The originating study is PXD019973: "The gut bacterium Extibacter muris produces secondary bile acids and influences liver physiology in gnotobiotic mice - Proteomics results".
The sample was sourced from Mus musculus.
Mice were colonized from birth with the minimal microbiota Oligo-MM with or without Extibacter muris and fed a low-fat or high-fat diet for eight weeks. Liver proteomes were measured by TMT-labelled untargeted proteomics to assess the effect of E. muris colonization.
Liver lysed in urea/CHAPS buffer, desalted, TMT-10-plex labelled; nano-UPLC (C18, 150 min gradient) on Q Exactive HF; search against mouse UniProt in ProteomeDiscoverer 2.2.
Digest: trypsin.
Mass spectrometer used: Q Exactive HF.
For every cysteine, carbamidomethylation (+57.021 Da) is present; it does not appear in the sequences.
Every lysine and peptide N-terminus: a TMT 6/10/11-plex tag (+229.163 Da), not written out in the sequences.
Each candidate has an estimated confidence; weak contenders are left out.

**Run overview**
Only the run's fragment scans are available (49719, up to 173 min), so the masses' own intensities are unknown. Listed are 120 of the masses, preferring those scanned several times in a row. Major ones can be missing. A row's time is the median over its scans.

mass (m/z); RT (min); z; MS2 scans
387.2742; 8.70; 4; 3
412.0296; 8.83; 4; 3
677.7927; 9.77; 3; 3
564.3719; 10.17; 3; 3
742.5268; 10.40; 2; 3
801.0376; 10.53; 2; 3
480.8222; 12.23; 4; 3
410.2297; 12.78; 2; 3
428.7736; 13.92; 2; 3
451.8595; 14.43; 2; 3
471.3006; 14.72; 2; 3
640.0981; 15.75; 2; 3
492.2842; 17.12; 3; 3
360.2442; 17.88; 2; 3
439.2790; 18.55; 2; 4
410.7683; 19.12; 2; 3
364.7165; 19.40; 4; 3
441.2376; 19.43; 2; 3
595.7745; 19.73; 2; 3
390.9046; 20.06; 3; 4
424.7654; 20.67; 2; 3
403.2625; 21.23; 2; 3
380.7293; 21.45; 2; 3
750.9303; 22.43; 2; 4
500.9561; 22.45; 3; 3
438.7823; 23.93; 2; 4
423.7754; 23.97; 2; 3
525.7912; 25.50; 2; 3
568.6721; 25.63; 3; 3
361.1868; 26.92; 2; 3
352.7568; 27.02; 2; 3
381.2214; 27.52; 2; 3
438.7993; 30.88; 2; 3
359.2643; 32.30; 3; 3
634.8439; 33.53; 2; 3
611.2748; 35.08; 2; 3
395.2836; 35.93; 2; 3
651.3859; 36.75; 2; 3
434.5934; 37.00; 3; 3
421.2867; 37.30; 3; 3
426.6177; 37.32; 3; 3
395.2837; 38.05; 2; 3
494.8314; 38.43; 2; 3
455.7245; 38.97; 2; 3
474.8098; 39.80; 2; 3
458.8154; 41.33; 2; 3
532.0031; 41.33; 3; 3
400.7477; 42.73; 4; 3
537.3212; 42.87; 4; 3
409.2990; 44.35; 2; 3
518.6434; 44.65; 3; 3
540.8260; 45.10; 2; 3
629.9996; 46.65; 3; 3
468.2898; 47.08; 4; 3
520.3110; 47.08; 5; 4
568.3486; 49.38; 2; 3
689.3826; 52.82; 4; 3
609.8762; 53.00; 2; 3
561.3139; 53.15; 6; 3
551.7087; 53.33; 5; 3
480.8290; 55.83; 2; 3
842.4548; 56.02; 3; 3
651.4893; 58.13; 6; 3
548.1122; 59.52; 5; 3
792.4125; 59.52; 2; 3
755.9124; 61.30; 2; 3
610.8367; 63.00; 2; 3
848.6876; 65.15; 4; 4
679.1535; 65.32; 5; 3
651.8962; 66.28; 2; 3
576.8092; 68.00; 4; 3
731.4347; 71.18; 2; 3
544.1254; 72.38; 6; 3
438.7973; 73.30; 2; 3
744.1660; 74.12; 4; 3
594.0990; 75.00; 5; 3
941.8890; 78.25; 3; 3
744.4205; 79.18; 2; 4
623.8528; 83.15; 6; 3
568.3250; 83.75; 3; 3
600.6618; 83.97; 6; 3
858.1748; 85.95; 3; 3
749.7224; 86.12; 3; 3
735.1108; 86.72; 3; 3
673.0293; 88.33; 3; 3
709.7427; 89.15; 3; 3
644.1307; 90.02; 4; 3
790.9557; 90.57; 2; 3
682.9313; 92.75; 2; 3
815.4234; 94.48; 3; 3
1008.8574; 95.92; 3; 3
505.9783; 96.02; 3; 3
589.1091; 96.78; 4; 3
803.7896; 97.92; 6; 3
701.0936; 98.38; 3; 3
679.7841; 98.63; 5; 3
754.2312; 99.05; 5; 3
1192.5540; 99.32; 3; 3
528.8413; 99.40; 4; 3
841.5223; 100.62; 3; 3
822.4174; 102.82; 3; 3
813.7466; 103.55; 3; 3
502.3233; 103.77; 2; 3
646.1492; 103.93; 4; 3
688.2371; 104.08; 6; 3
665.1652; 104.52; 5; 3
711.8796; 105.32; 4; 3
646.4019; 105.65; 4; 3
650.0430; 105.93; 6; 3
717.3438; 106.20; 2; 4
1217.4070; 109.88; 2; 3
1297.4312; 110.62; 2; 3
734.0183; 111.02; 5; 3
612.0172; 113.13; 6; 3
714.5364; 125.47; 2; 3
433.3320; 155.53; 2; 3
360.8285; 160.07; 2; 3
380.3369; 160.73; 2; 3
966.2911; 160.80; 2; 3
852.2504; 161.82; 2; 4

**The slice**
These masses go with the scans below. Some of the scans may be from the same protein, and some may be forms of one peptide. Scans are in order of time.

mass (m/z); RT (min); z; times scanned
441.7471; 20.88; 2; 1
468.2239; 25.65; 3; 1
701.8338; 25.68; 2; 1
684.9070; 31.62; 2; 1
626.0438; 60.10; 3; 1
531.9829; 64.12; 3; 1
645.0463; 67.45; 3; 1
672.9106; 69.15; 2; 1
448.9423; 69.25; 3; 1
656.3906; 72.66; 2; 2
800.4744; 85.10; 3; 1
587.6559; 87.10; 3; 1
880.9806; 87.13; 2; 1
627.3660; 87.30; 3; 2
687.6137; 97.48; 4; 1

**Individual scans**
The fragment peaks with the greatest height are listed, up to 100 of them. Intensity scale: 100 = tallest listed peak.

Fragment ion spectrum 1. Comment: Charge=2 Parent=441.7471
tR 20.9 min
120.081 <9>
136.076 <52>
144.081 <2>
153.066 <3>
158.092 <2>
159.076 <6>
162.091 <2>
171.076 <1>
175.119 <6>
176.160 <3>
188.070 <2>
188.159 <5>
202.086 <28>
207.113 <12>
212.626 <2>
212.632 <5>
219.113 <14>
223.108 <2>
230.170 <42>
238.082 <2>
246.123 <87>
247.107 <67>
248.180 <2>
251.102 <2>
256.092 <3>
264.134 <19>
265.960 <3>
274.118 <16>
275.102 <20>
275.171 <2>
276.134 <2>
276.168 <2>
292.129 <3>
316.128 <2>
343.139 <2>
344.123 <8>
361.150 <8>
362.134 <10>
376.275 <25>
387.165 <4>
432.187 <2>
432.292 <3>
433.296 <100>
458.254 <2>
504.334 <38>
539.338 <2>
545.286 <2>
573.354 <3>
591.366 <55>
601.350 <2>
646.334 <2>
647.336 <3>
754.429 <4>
Ions assigned: none made
Peptide: unknown

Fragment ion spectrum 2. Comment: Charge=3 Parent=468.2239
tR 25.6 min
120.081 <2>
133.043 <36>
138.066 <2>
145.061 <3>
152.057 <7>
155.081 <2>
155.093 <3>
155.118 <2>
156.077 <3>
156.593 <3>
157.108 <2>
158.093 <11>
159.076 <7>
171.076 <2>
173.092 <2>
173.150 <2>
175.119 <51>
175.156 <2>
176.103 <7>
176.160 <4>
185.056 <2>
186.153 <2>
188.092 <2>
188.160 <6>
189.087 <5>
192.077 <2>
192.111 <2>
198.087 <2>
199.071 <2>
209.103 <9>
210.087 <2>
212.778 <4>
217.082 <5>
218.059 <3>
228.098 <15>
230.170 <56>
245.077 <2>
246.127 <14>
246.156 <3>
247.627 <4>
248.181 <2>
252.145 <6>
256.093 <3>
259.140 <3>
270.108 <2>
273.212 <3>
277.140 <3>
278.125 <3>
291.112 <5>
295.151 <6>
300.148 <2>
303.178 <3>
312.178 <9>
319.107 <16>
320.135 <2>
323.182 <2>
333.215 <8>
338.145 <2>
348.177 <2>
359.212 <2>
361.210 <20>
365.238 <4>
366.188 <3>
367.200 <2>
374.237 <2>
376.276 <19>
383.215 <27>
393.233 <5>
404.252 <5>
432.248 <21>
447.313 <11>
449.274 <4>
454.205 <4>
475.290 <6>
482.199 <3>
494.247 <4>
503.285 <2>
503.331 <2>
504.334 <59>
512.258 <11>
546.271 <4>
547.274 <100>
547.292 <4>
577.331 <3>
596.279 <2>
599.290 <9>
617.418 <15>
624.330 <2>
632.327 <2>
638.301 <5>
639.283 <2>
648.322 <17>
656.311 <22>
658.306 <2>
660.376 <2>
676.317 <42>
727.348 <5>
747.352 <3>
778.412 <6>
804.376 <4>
Ions assigned:
ion	m/z
b3	547.274
whole tag	230.170
y1	175.119
b4	676.317
y3	383.215
y6	656.311
b2	432.248
b1	361.210
a4	648.322
y1-NH3	158.093
y4	512.258
y2	312.178
int. AH	209.103
y5	599.290
a1	333.215
y2-NH3	295.151
y7	727.348
a2	404.252
y6-H2O	638.301
int. SE-CO	189.087
int. SE	217.082
y4-H2O²⁺	247.627
y4-H2O	494.247
b6	804.376
y3-NH3	366.188
int. GS	145.061
y2²⁺	156.593
b5	747.352
b4-H2O	658.306
int. EAH	338.145
y6-NH3	639.283
int. EAH-H2O	320.135
y5²⁺	300.148
int. DE	245.077
int. SE-H2O	199.071
y1-H2O	157.108
y3²⁺	192.111
Peptide: MADEAGSEAHR
Estimated confidence: almost certain, 99%

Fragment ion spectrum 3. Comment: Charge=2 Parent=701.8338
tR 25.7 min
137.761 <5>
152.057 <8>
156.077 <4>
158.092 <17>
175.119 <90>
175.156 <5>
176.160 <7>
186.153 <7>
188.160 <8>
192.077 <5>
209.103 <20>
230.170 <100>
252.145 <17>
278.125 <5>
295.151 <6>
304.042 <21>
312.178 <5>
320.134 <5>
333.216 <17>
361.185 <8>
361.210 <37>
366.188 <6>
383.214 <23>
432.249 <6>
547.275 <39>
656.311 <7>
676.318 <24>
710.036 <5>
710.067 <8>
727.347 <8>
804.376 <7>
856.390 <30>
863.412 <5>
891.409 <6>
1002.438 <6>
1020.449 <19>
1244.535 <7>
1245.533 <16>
Same neutral mass as scan 2, in a different charge state and at about the same time. Recurring here: scan 2's b3, b4, b6, y1, y2, y3, y6 and y7.
Ions assigned:
ion	m/z
whole tag	230.170
y1	175.119
b3	547.275
b1	361.210
y8	856.390
b4	676.318
y3	383.214
int. AH	209.103
b8	1020.449
a1	333.216
y1-NH3	158.092
y7	727.347
y6	656.311
b6	804.376
b8-H2O	1002.438
b2	432.249
b7	891.409
y3-NH3	366.188
y2-NH3	295.151
a7	863.412
y2	312.178
Peptide: MADEAGSEAHR
Estimated confidence: almost certain, 99%

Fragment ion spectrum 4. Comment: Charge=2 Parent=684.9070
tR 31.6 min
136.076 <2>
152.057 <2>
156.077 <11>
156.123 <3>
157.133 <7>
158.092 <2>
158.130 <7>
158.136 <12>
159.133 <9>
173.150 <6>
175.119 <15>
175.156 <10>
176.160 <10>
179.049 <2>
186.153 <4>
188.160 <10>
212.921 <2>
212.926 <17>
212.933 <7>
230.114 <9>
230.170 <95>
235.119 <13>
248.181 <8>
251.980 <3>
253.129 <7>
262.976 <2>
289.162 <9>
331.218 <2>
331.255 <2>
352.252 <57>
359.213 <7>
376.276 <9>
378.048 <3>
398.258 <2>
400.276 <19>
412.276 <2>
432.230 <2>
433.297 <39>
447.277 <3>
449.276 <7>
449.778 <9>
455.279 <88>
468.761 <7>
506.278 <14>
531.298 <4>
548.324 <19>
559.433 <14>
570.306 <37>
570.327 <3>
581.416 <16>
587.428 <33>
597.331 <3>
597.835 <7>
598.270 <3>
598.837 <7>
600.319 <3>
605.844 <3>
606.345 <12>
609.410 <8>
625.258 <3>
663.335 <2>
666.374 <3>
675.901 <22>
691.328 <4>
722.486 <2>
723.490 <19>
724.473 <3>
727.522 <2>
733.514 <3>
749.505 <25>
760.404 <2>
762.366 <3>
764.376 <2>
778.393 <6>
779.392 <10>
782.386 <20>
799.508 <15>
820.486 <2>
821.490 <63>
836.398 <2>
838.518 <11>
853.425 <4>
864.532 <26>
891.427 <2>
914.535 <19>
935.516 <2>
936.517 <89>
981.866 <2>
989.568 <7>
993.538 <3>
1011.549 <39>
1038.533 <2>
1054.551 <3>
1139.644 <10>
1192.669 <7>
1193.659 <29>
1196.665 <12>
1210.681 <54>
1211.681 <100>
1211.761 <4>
Ions assigned: none made
Peptide: not identified

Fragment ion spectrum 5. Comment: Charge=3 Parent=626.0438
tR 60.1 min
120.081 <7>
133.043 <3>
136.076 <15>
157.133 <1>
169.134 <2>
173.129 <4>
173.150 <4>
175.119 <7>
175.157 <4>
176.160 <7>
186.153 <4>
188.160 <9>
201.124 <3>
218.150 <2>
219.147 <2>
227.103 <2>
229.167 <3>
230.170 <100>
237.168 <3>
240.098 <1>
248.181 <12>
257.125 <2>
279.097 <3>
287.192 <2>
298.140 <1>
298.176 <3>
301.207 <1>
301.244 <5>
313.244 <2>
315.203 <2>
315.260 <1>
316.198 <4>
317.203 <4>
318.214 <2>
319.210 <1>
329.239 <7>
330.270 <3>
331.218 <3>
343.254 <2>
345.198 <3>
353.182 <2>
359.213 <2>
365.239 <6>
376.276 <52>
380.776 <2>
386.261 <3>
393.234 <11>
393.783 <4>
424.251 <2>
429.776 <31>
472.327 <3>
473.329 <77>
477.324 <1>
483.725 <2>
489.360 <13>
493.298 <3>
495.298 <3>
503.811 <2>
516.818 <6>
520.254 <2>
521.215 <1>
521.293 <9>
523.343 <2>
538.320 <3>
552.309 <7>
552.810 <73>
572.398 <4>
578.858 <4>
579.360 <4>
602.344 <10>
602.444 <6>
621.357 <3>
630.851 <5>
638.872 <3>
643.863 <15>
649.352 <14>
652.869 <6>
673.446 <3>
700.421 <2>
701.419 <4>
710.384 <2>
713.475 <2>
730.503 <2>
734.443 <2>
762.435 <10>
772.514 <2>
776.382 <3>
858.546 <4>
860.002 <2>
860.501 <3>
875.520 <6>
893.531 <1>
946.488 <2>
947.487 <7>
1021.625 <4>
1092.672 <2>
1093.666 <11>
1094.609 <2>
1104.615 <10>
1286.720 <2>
Ions assigned:
ion	m/z
whole tag	230.170
y2	473.329
b6²⁺	552.810
y1	376.276
b4²⁺	429.776
b8-H2O²⁺	643.863
b7²⁺	602.344
b6	1104.615
b1	329.239
b8²⁺	652.869
a1	301.244
y3	572.398
int. VT-CO	173.129
b4	858.546
int. VT	201.124
y4	673.446
y2²⁺	237.168
b5²⁺	495.298
int. TVP	298.176
y5	772.514
b8-H2O	1286.720
Peptide: VKGDMDVTVPK
Estimated confidence: almost certain, 99%

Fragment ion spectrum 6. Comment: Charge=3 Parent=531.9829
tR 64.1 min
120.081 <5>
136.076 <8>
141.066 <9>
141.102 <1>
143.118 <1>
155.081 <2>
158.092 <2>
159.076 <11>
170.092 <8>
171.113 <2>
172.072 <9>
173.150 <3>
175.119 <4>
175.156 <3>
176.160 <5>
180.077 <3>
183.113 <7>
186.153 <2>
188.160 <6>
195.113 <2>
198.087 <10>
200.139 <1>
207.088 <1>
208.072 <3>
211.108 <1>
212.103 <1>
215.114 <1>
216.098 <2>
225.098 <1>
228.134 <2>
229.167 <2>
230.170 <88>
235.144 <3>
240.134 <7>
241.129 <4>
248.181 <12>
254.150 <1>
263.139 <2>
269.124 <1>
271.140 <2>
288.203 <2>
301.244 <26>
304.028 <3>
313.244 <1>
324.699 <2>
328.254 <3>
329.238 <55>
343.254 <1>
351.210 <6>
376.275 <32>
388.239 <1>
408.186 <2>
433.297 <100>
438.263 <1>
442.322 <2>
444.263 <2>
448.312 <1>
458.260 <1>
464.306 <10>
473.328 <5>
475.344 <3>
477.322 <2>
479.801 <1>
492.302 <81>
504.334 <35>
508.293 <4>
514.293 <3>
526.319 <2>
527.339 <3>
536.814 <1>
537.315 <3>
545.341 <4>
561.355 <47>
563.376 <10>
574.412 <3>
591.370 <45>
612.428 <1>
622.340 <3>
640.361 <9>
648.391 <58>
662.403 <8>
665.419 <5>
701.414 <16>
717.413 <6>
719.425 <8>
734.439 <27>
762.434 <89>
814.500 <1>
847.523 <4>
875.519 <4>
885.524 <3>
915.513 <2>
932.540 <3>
Ions assigned:
ion	m/z
y2	433.297
b5	762.434
whole tag	230.170
b2	492.302
b4	648.391
b1	329.238
y4	561.355
b3	591.370
y3	504.334
y1	376.275
a5	734.439
a1	301.244
y6-H2O	701.414
int. GT	159.076
a3	563.376
a2	464.306
int. GTG-H2O	198.087
int. GN	172.072
int. GT-H2O	141.066
y6	719.425
y5	662.403
imm. Y	136.076
y6-H2O²⁺	351.210
b6	875.519
a6	847.523
int. YV-CO	235.144
b7	932.540
int. LG	171.113
int. GTG	216.098
int. VGN	271.140
int. NL	228.134
int. YV	263.139
b7-NH3	915.513
y7-H2O	814.500
int. LG-CO	143.118
int. NL-CO	200.139
Peptide: VYVGNLGTGAGK
Estimated confidence: almost certain, 99%

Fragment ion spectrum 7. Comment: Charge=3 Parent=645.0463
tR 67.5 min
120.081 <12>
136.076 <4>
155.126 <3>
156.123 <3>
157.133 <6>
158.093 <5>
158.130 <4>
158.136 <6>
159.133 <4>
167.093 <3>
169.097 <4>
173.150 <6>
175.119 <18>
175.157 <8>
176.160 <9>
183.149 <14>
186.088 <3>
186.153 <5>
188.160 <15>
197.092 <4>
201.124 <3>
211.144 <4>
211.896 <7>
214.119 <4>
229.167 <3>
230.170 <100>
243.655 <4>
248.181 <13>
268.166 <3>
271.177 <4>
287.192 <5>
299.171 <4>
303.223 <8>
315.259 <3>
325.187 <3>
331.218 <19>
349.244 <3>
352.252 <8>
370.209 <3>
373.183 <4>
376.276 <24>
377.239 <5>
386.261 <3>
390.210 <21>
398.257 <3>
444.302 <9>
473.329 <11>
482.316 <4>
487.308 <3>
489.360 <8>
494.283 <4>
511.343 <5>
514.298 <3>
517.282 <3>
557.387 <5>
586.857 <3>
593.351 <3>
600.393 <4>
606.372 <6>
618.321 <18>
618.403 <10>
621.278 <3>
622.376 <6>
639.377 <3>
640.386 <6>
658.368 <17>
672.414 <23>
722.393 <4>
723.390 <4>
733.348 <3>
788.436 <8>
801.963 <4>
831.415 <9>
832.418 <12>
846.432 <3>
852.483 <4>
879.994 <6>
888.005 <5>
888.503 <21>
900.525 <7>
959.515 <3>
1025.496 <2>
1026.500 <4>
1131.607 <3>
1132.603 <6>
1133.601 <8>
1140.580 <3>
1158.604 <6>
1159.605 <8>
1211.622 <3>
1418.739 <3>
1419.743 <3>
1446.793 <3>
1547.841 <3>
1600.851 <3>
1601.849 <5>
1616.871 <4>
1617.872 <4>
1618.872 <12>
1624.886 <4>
Ions assigned: none made
Peptide: unassigned

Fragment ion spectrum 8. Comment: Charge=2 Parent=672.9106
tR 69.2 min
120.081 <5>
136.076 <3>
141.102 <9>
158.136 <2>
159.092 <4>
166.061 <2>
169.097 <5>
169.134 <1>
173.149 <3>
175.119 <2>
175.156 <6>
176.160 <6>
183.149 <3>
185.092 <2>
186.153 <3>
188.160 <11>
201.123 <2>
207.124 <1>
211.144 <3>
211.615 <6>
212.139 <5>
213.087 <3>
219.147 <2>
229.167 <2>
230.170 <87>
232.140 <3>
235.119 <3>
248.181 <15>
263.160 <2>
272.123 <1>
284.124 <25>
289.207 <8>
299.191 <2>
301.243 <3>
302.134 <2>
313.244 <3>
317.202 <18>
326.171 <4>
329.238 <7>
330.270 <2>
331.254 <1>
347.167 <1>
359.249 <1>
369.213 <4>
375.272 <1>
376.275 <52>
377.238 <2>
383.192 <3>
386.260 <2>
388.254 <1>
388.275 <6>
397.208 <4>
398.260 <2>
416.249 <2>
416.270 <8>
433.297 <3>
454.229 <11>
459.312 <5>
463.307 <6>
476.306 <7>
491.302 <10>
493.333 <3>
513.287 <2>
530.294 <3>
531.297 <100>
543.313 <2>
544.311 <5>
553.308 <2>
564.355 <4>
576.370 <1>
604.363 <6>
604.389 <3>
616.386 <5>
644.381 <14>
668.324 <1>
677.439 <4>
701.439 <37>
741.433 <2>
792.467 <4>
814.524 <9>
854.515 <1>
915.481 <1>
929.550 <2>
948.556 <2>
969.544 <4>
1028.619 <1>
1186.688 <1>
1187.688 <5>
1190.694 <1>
Ions assigned:
ion	m/z
b3	531.297
whole tag	230.170
y1	376.275
y4	701.439
b4	644.381
y2	491.302
y5	814.524
a4	616.386
int. PLD	326.171
b7	969.544
y3	604.389
b5	741.433
b3-H2O	513.287
b6	854.515
y1-NH3	359.249
Peptide: TAELPLDK
Estimated confidence: highly likely, 95%

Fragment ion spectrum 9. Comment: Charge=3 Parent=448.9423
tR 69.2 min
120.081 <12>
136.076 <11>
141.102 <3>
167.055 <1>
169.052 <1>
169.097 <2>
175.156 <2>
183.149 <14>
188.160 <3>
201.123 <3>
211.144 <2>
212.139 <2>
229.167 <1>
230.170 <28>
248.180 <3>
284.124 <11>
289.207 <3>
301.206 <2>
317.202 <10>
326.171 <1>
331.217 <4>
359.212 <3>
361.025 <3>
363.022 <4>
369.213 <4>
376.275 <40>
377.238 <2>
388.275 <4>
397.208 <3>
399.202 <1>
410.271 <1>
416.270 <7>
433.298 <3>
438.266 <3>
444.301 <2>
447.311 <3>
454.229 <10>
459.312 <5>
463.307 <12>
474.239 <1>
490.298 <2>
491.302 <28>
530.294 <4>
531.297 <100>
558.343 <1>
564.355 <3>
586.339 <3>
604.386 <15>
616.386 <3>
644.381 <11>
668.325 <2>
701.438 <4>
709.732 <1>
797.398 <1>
Same neutral mass as scan 8, in a different charge state and at about the same time. The peaks in common include that scan's b3, b4, y1, y2, y3 and y4.
Ions assigned:
ion	m/z
b3	531.297
y1	376.275
whole tag	230.170
y2	491.302
y3	604.386
int. LP-CO	183.149
b4	644.381
y4	701.438
b1	331.217
a4	616.386
int. LP	211.144
int. PLD	326.171
Peptide: TAELPLDK
Estimated confidence: almost certain, 99%

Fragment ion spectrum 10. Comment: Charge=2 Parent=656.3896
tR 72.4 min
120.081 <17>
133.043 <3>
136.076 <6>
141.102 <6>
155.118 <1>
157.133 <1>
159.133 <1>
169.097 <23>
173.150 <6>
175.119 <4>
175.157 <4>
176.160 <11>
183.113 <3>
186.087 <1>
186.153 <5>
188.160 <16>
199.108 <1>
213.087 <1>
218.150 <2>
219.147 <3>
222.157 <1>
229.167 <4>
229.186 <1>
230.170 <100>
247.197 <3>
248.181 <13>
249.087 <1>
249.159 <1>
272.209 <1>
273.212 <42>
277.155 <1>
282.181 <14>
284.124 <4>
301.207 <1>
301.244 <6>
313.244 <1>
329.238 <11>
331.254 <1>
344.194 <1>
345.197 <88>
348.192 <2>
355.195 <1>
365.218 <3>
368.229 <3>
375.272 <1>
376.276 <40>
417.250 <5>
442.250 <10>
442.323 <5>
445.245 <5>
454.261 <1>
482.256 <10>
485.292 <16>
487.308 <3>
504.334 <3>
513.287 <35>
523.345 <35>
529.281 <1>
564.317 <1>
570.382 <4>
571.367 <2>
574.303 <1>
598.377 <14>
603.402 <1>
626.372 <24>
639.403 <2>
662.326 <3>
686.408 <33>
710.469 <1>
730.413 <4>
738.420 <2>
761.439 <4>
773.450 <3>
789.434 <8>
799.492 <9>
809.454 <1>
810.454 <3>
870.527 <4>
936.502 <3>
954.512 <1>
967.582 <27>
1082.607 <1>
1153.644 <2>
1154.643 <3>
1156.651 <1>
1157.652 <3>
Ions assigned: none made
Peptide: no reliable match

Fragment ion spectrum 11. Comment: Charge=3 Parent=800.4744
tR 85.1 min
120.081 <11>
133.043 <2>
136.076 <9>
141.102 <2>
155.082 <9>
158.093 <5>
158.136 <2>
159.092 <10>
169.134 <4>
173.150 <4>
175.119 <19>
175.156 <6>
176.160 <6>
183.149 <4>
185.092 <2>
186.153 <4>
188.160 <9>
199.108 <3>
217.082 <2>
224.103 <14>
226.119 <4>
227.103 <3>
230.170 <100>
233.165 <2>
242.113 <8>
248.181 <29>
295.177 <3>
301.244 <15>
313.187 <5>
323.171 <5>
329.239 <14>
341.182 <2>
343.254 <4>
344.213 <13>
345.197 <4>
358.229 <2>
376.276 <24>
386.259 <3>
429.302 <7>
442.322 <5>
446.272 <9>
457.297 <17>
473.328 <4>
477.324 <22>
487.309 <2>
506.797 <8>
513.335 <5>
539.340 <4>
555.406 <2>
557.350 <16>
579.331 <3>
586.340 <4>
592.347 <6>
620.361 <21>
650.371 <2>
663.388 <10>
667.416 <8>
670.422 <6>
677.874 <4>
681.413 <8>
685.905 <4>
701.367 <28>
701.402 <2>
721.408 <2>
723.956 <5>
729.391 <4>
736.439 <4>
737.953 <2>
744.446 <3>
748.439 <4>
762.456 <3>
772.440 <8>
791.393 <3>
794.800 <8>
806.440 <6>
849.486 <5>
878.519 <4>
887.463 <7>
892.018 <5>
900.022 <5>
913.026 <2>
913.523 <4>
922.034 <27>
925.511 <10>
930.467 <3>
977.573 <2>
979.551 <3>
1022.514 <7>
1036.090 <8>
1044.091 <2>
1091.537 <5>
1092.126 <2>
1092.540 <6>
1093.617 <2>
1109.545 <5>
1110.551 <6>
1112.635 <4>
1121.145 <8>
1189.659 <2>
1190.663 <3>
Ions assigned: none made
Peptide: unassigned

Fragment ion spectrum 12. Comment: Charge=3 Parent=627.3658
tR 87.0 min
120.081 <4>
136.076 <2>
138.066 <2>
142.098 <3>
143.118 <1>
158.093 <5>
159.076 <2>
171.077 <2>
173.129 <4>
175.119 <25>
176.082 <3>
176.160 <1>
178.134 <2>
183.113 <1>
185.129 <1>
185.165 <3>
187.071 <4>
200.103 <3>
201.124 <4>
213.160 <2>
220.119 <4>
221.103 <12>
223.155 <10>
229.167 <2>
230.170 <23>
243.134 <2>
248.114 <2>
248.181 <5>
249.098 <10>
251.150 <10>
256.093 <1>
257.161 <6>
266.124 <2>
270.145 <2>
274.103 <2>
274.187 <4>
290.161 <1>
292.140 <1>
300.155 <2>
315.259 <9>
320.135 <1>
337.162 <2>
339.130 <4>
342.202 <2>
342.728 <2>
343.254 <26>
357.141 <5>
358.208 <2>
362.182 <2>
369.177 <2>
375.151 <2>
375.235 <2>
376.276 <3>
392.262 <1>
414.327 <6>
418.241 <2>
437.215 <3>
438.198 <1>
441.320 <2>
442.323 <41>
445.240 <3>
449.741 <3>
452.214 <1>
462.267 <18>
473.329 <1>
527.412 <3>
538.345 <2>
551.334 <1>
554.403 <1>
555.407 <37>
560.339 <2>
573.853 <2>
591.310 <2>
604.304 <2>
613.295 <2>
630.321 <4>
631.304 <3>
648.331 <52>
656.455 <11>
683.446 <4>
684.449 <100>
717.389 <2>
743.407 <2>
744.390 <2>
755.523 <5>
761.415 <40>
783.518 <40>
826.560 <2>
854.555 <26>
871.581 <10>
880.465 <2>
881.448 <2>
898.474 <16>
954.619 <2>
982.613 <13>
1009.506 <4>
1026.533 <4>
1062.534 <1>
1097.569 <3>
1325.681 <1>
Ions assigned:
ion	m/z
b4	684.449
y6	648.331
b2	442.323
y7	761.415
b5	783.518
b3	555.407
b6	854.555
b1	343.254
y1	175.119
whole tag	230.170
y4	462.267
y8	898.474
b7	982.613
a4	656.455
int. HL	251.150
int. HL-CO	223.155
a1	315.259
a2	414.327
y2-NH3	257.161
y1-NH3	158.093
a5	755.523
y2	274.187
y9	1026.533
y6-H2O	630.321
int. TV-CO	173.129
y9-NH3	1009.506
int. TV	201.124
int. GE	187.071
y6-NH3	631.304
y8²⁺	449.741
y10	1097.569
y4-NH3	445.240
a3	527.412
int. VL-CO	185.165
int. AQ	200.103
int. HLGE	437.215
int. GES	274.103
b8²⁺	560.339
y7-H2O	743.407
y5	591.310
int. AQH	337.162
int. VLE	342.202
y8-NH3	881.448
a6	826.560
int. LE	243.134
y3	375.235
int. VL	213.160
y3-NH3	358.208
a7	954.619
y8-H2O	880.465
int. GE-CO	159.076
int. EVA	300.155
int. GEST	375.151
y7-NH3	744.390
int. QH	266.124
b8-H2O²⁺	551.334
int. GES-H2O	256.093
int. TV-H2O	183.113
y12	1325.681
Peptide: LVLEVAQHLGESTVR
Estimated confidence: almost certain, 99%

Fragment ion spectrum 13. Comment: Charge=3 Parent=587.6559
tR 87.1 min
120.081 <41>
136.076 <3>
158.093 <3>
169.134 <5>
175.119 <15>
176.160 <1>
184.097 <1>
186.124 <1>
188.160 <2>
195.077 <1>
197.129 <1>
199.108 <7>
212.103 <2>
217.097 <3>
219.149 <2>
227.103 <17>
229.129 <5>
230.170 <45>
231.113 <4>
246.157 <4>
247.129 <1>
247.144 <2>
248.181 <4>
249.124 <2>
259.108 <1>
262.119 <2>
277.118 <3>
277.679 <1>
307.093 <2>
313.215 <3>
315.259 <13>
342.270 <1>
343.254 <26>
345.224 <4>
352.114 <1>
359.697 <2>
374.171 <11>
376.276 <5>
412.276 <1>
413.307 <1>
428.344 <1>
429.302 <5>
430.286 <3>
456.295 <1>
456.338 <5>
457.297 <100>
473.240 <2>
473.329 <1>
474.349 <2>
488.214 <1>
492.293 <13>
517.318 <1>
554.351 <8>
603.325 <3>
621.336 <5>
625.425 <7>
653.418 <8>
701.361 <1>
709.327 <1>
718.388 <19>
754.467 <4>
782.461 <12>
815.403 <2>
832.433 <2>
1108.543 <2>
Ions assigned:
ion	m/z
b2	457.297
whole tag	230.170
imm. F	120.081
b1	343.254
y6	718.388
int. PE	227.103
y1	175.119
a1	315.259
y4	492.293
b5	782.461
int. PEF	374.171
b4	653.418
b3	554.351
int. PE-CO	199.108
a4	625.425
a2	429.302
y5	621.336
y2-NH3	229.129
int. PV-CO	169.134
y2	246.157
y3	345.224
a5	754.467
y1-NH3	158.093
y5-H2O	603.325
int. EF	277.118
int. PVEF	473.240
int. EF-CO	249.124
int. FV	247.144
y6²⁺	359.697
y7-NH3	815.403
int. FN	262.119
y7	832.433
int. NP	212.103
y9	1108.543
int. FV-CO	219.149
int. PV	197.129
int. EF-H2O	259.108
y6-NH3	701.361
int. EFNP	488.214
Peptide: INPVEFNPEFVAR
Estimated confidence: almost certain, 99%

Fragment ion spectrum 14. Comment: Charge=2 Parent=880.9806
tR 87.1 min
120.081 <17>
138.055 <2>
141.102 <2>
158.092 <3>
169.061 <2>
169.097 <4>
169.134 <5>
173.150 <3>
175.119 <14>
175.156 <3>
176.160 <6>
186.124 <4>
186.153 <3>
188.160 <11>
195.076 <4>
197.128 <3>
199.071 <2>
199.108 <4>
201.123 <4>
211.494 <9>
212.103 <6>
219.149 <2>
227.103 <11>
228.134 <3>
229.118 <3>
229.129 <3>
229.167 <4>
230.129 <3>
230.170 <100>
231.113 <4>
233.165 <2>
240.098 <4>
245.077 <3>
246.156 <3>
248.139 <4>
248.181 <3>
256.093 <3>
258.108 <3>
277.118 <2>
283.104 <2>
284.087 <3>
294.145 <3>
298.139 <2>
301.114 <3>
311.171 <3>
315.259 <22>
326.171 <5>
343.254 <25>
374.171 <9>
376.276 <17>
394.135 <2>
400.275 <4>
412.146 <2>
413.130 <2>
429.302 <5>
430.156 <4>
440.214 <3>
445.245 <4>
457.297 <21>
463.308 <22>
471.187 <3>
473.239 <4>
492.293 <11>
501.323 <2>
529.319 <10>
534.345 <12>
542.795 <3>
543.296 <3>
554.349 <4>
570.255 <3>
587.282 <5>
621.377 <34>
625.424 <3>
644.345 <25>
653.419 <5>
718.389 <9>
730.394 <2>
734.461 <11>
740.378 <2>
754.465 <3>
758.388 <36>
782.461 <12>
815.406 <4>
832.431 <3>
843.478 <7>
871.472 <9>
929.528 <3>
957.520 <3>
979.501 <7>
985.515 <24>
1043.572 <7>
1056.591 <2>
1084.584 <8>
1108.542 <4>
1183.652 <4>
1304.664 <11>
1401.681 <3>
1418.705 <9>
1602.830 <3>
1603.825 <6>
The same neutral mass as scan 13, at another charge and at about the same time. The peaks in common include that scan's b4, b5, y1, y2, y4, y6, y7 and y9.
Ions assigned:
ion	m/z
whole tag	230.170
b1	343.254
a1	315.259
b2	457.297
imm. F	120.081
y1	175.119
b5	782.461
y11	1304.664
y4	492.293
y6	718.389
int. PEF	374.171
y12	1418.705
b7	1043.572
y8	979.501
a2	429.302
b4	653.419
int. PVEFN	587.282
int. PVE	326.171
int. PVEF	473.239
b3	554.349
y9	1108.542
y7-NH3	815.406
b6	929.528
y7	832.431
y2-NH3	229.129
int. NPVE	440.214
int. NPV	311.171
y1-NH3	158.092
a4	625.424
a5	754.465
y2	246.156
y12-NH3	1401.681
Peptide: INPVEFNPEFVAR
Estimated confidence: almost certain, 99%

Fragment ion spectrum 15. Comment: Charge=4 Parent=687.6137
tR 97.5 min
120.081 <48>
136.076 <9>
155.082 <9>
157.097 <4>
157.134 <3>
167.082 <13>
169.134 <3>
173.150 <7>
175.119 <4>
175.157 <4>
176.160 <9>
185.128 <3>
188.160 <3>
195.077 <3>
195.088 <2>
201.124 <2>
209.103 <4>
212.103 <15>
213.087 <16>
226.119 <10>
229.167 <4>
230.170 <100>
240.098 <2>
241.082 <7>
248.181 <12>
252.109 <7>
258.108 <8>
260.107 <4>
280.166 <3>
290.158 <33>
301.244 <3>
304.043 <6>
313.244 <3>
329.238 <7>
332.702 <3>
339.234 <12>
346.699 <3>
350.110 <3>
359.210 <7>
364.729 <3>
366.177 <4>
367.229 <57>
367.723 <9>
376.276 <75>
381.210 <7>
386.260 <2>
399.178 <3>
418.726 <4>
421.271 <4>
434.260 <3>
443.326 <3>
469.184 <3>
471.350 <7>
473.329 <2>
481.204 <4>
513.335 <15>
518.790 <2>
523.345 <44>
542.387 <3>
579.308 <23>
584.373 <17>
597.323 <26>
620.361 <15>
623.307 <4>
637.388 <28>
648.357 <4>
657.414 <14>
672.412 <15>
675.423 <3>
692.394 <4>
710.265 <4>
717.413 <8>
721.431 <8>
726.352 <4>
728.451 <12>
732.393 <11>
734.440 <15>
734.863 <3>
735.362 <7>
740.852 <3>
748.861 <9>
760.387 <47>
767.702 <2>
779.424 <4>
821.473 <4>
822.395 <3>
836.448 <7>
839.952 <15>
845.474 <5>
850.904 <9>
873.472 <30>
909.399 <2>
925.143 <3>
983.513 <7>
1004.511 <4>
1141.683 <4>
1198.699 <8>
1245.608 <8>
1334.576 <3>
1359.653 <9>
Ions assigned:
ion	m/z
whole tag	230.170
y1	376.276
b1	367.229
imm. F	120.081
y2	523.345
b3²⁺	290.158
y3	637.388
b3	579.308
int. PD	213.087
y3-NH3	620.361
y4	734.440
int. PN	212.103
a1	339.234
b11²⁺	748.861
y4²⁺	367.723
b13²⁺	850.904
b10	1359.653
b9	1245.608
y4-NH3	717.413
b6	836.448
b5-H2O²⁺	381.210
b7	983.513
int. NH	252.109
y4-NH3²⁺	359.210
b5	779.424
b9²⁺	623.307
b6²⁺	418.726
b4	692.394
y5	821.473
b12²⁺	822.395
int. NHF	399.178
b4²⁺	346.699
int. LS	201.124
Peptide: HPDLSGFFDNHFGLISPNFK
Estimated confidence: almost certain, 99%

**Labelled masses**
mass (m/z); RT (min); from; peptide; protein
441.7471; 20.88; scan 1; no label; -
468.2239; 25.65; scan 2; MADEAGSEAHR; Fga
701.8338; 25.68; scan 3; MADEAGSEAHR; Fga
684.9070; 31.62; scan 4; no label; -
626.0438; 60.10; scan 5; VKGDMDVTVPK; Ahnak
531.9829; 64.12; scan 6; VYVGNLGTGAGK; Srsf7
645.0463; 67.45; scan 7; no label; -
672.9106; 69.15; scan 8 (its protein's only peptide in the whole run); TAELPLDK; Mtf2 (rests on one peptide)
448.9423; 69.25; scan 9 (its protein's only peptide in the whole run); TAELPLDK; Mtf2 (rests on one peptide)
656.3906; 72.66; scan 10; no label; -
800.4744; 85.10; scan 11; no label; -
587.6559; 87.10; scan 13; INPVEFNPEFVAR; Trmt112
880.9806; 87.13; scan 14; INPVEFNPEFVAR; Trmt112
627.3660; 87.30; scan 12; LVLEVAQHLGESTVR; Atp5f1b
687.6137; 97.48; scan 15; HPDLSGFFDNHFGLISPNFK; Fga

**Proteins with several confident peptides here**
- Scans 2, 3 and 15: 2 peptides of Fibrinogen alpha chain (Fga, E9PV24). These scans cover residues 461-480 and 525-535 of its 789 residues.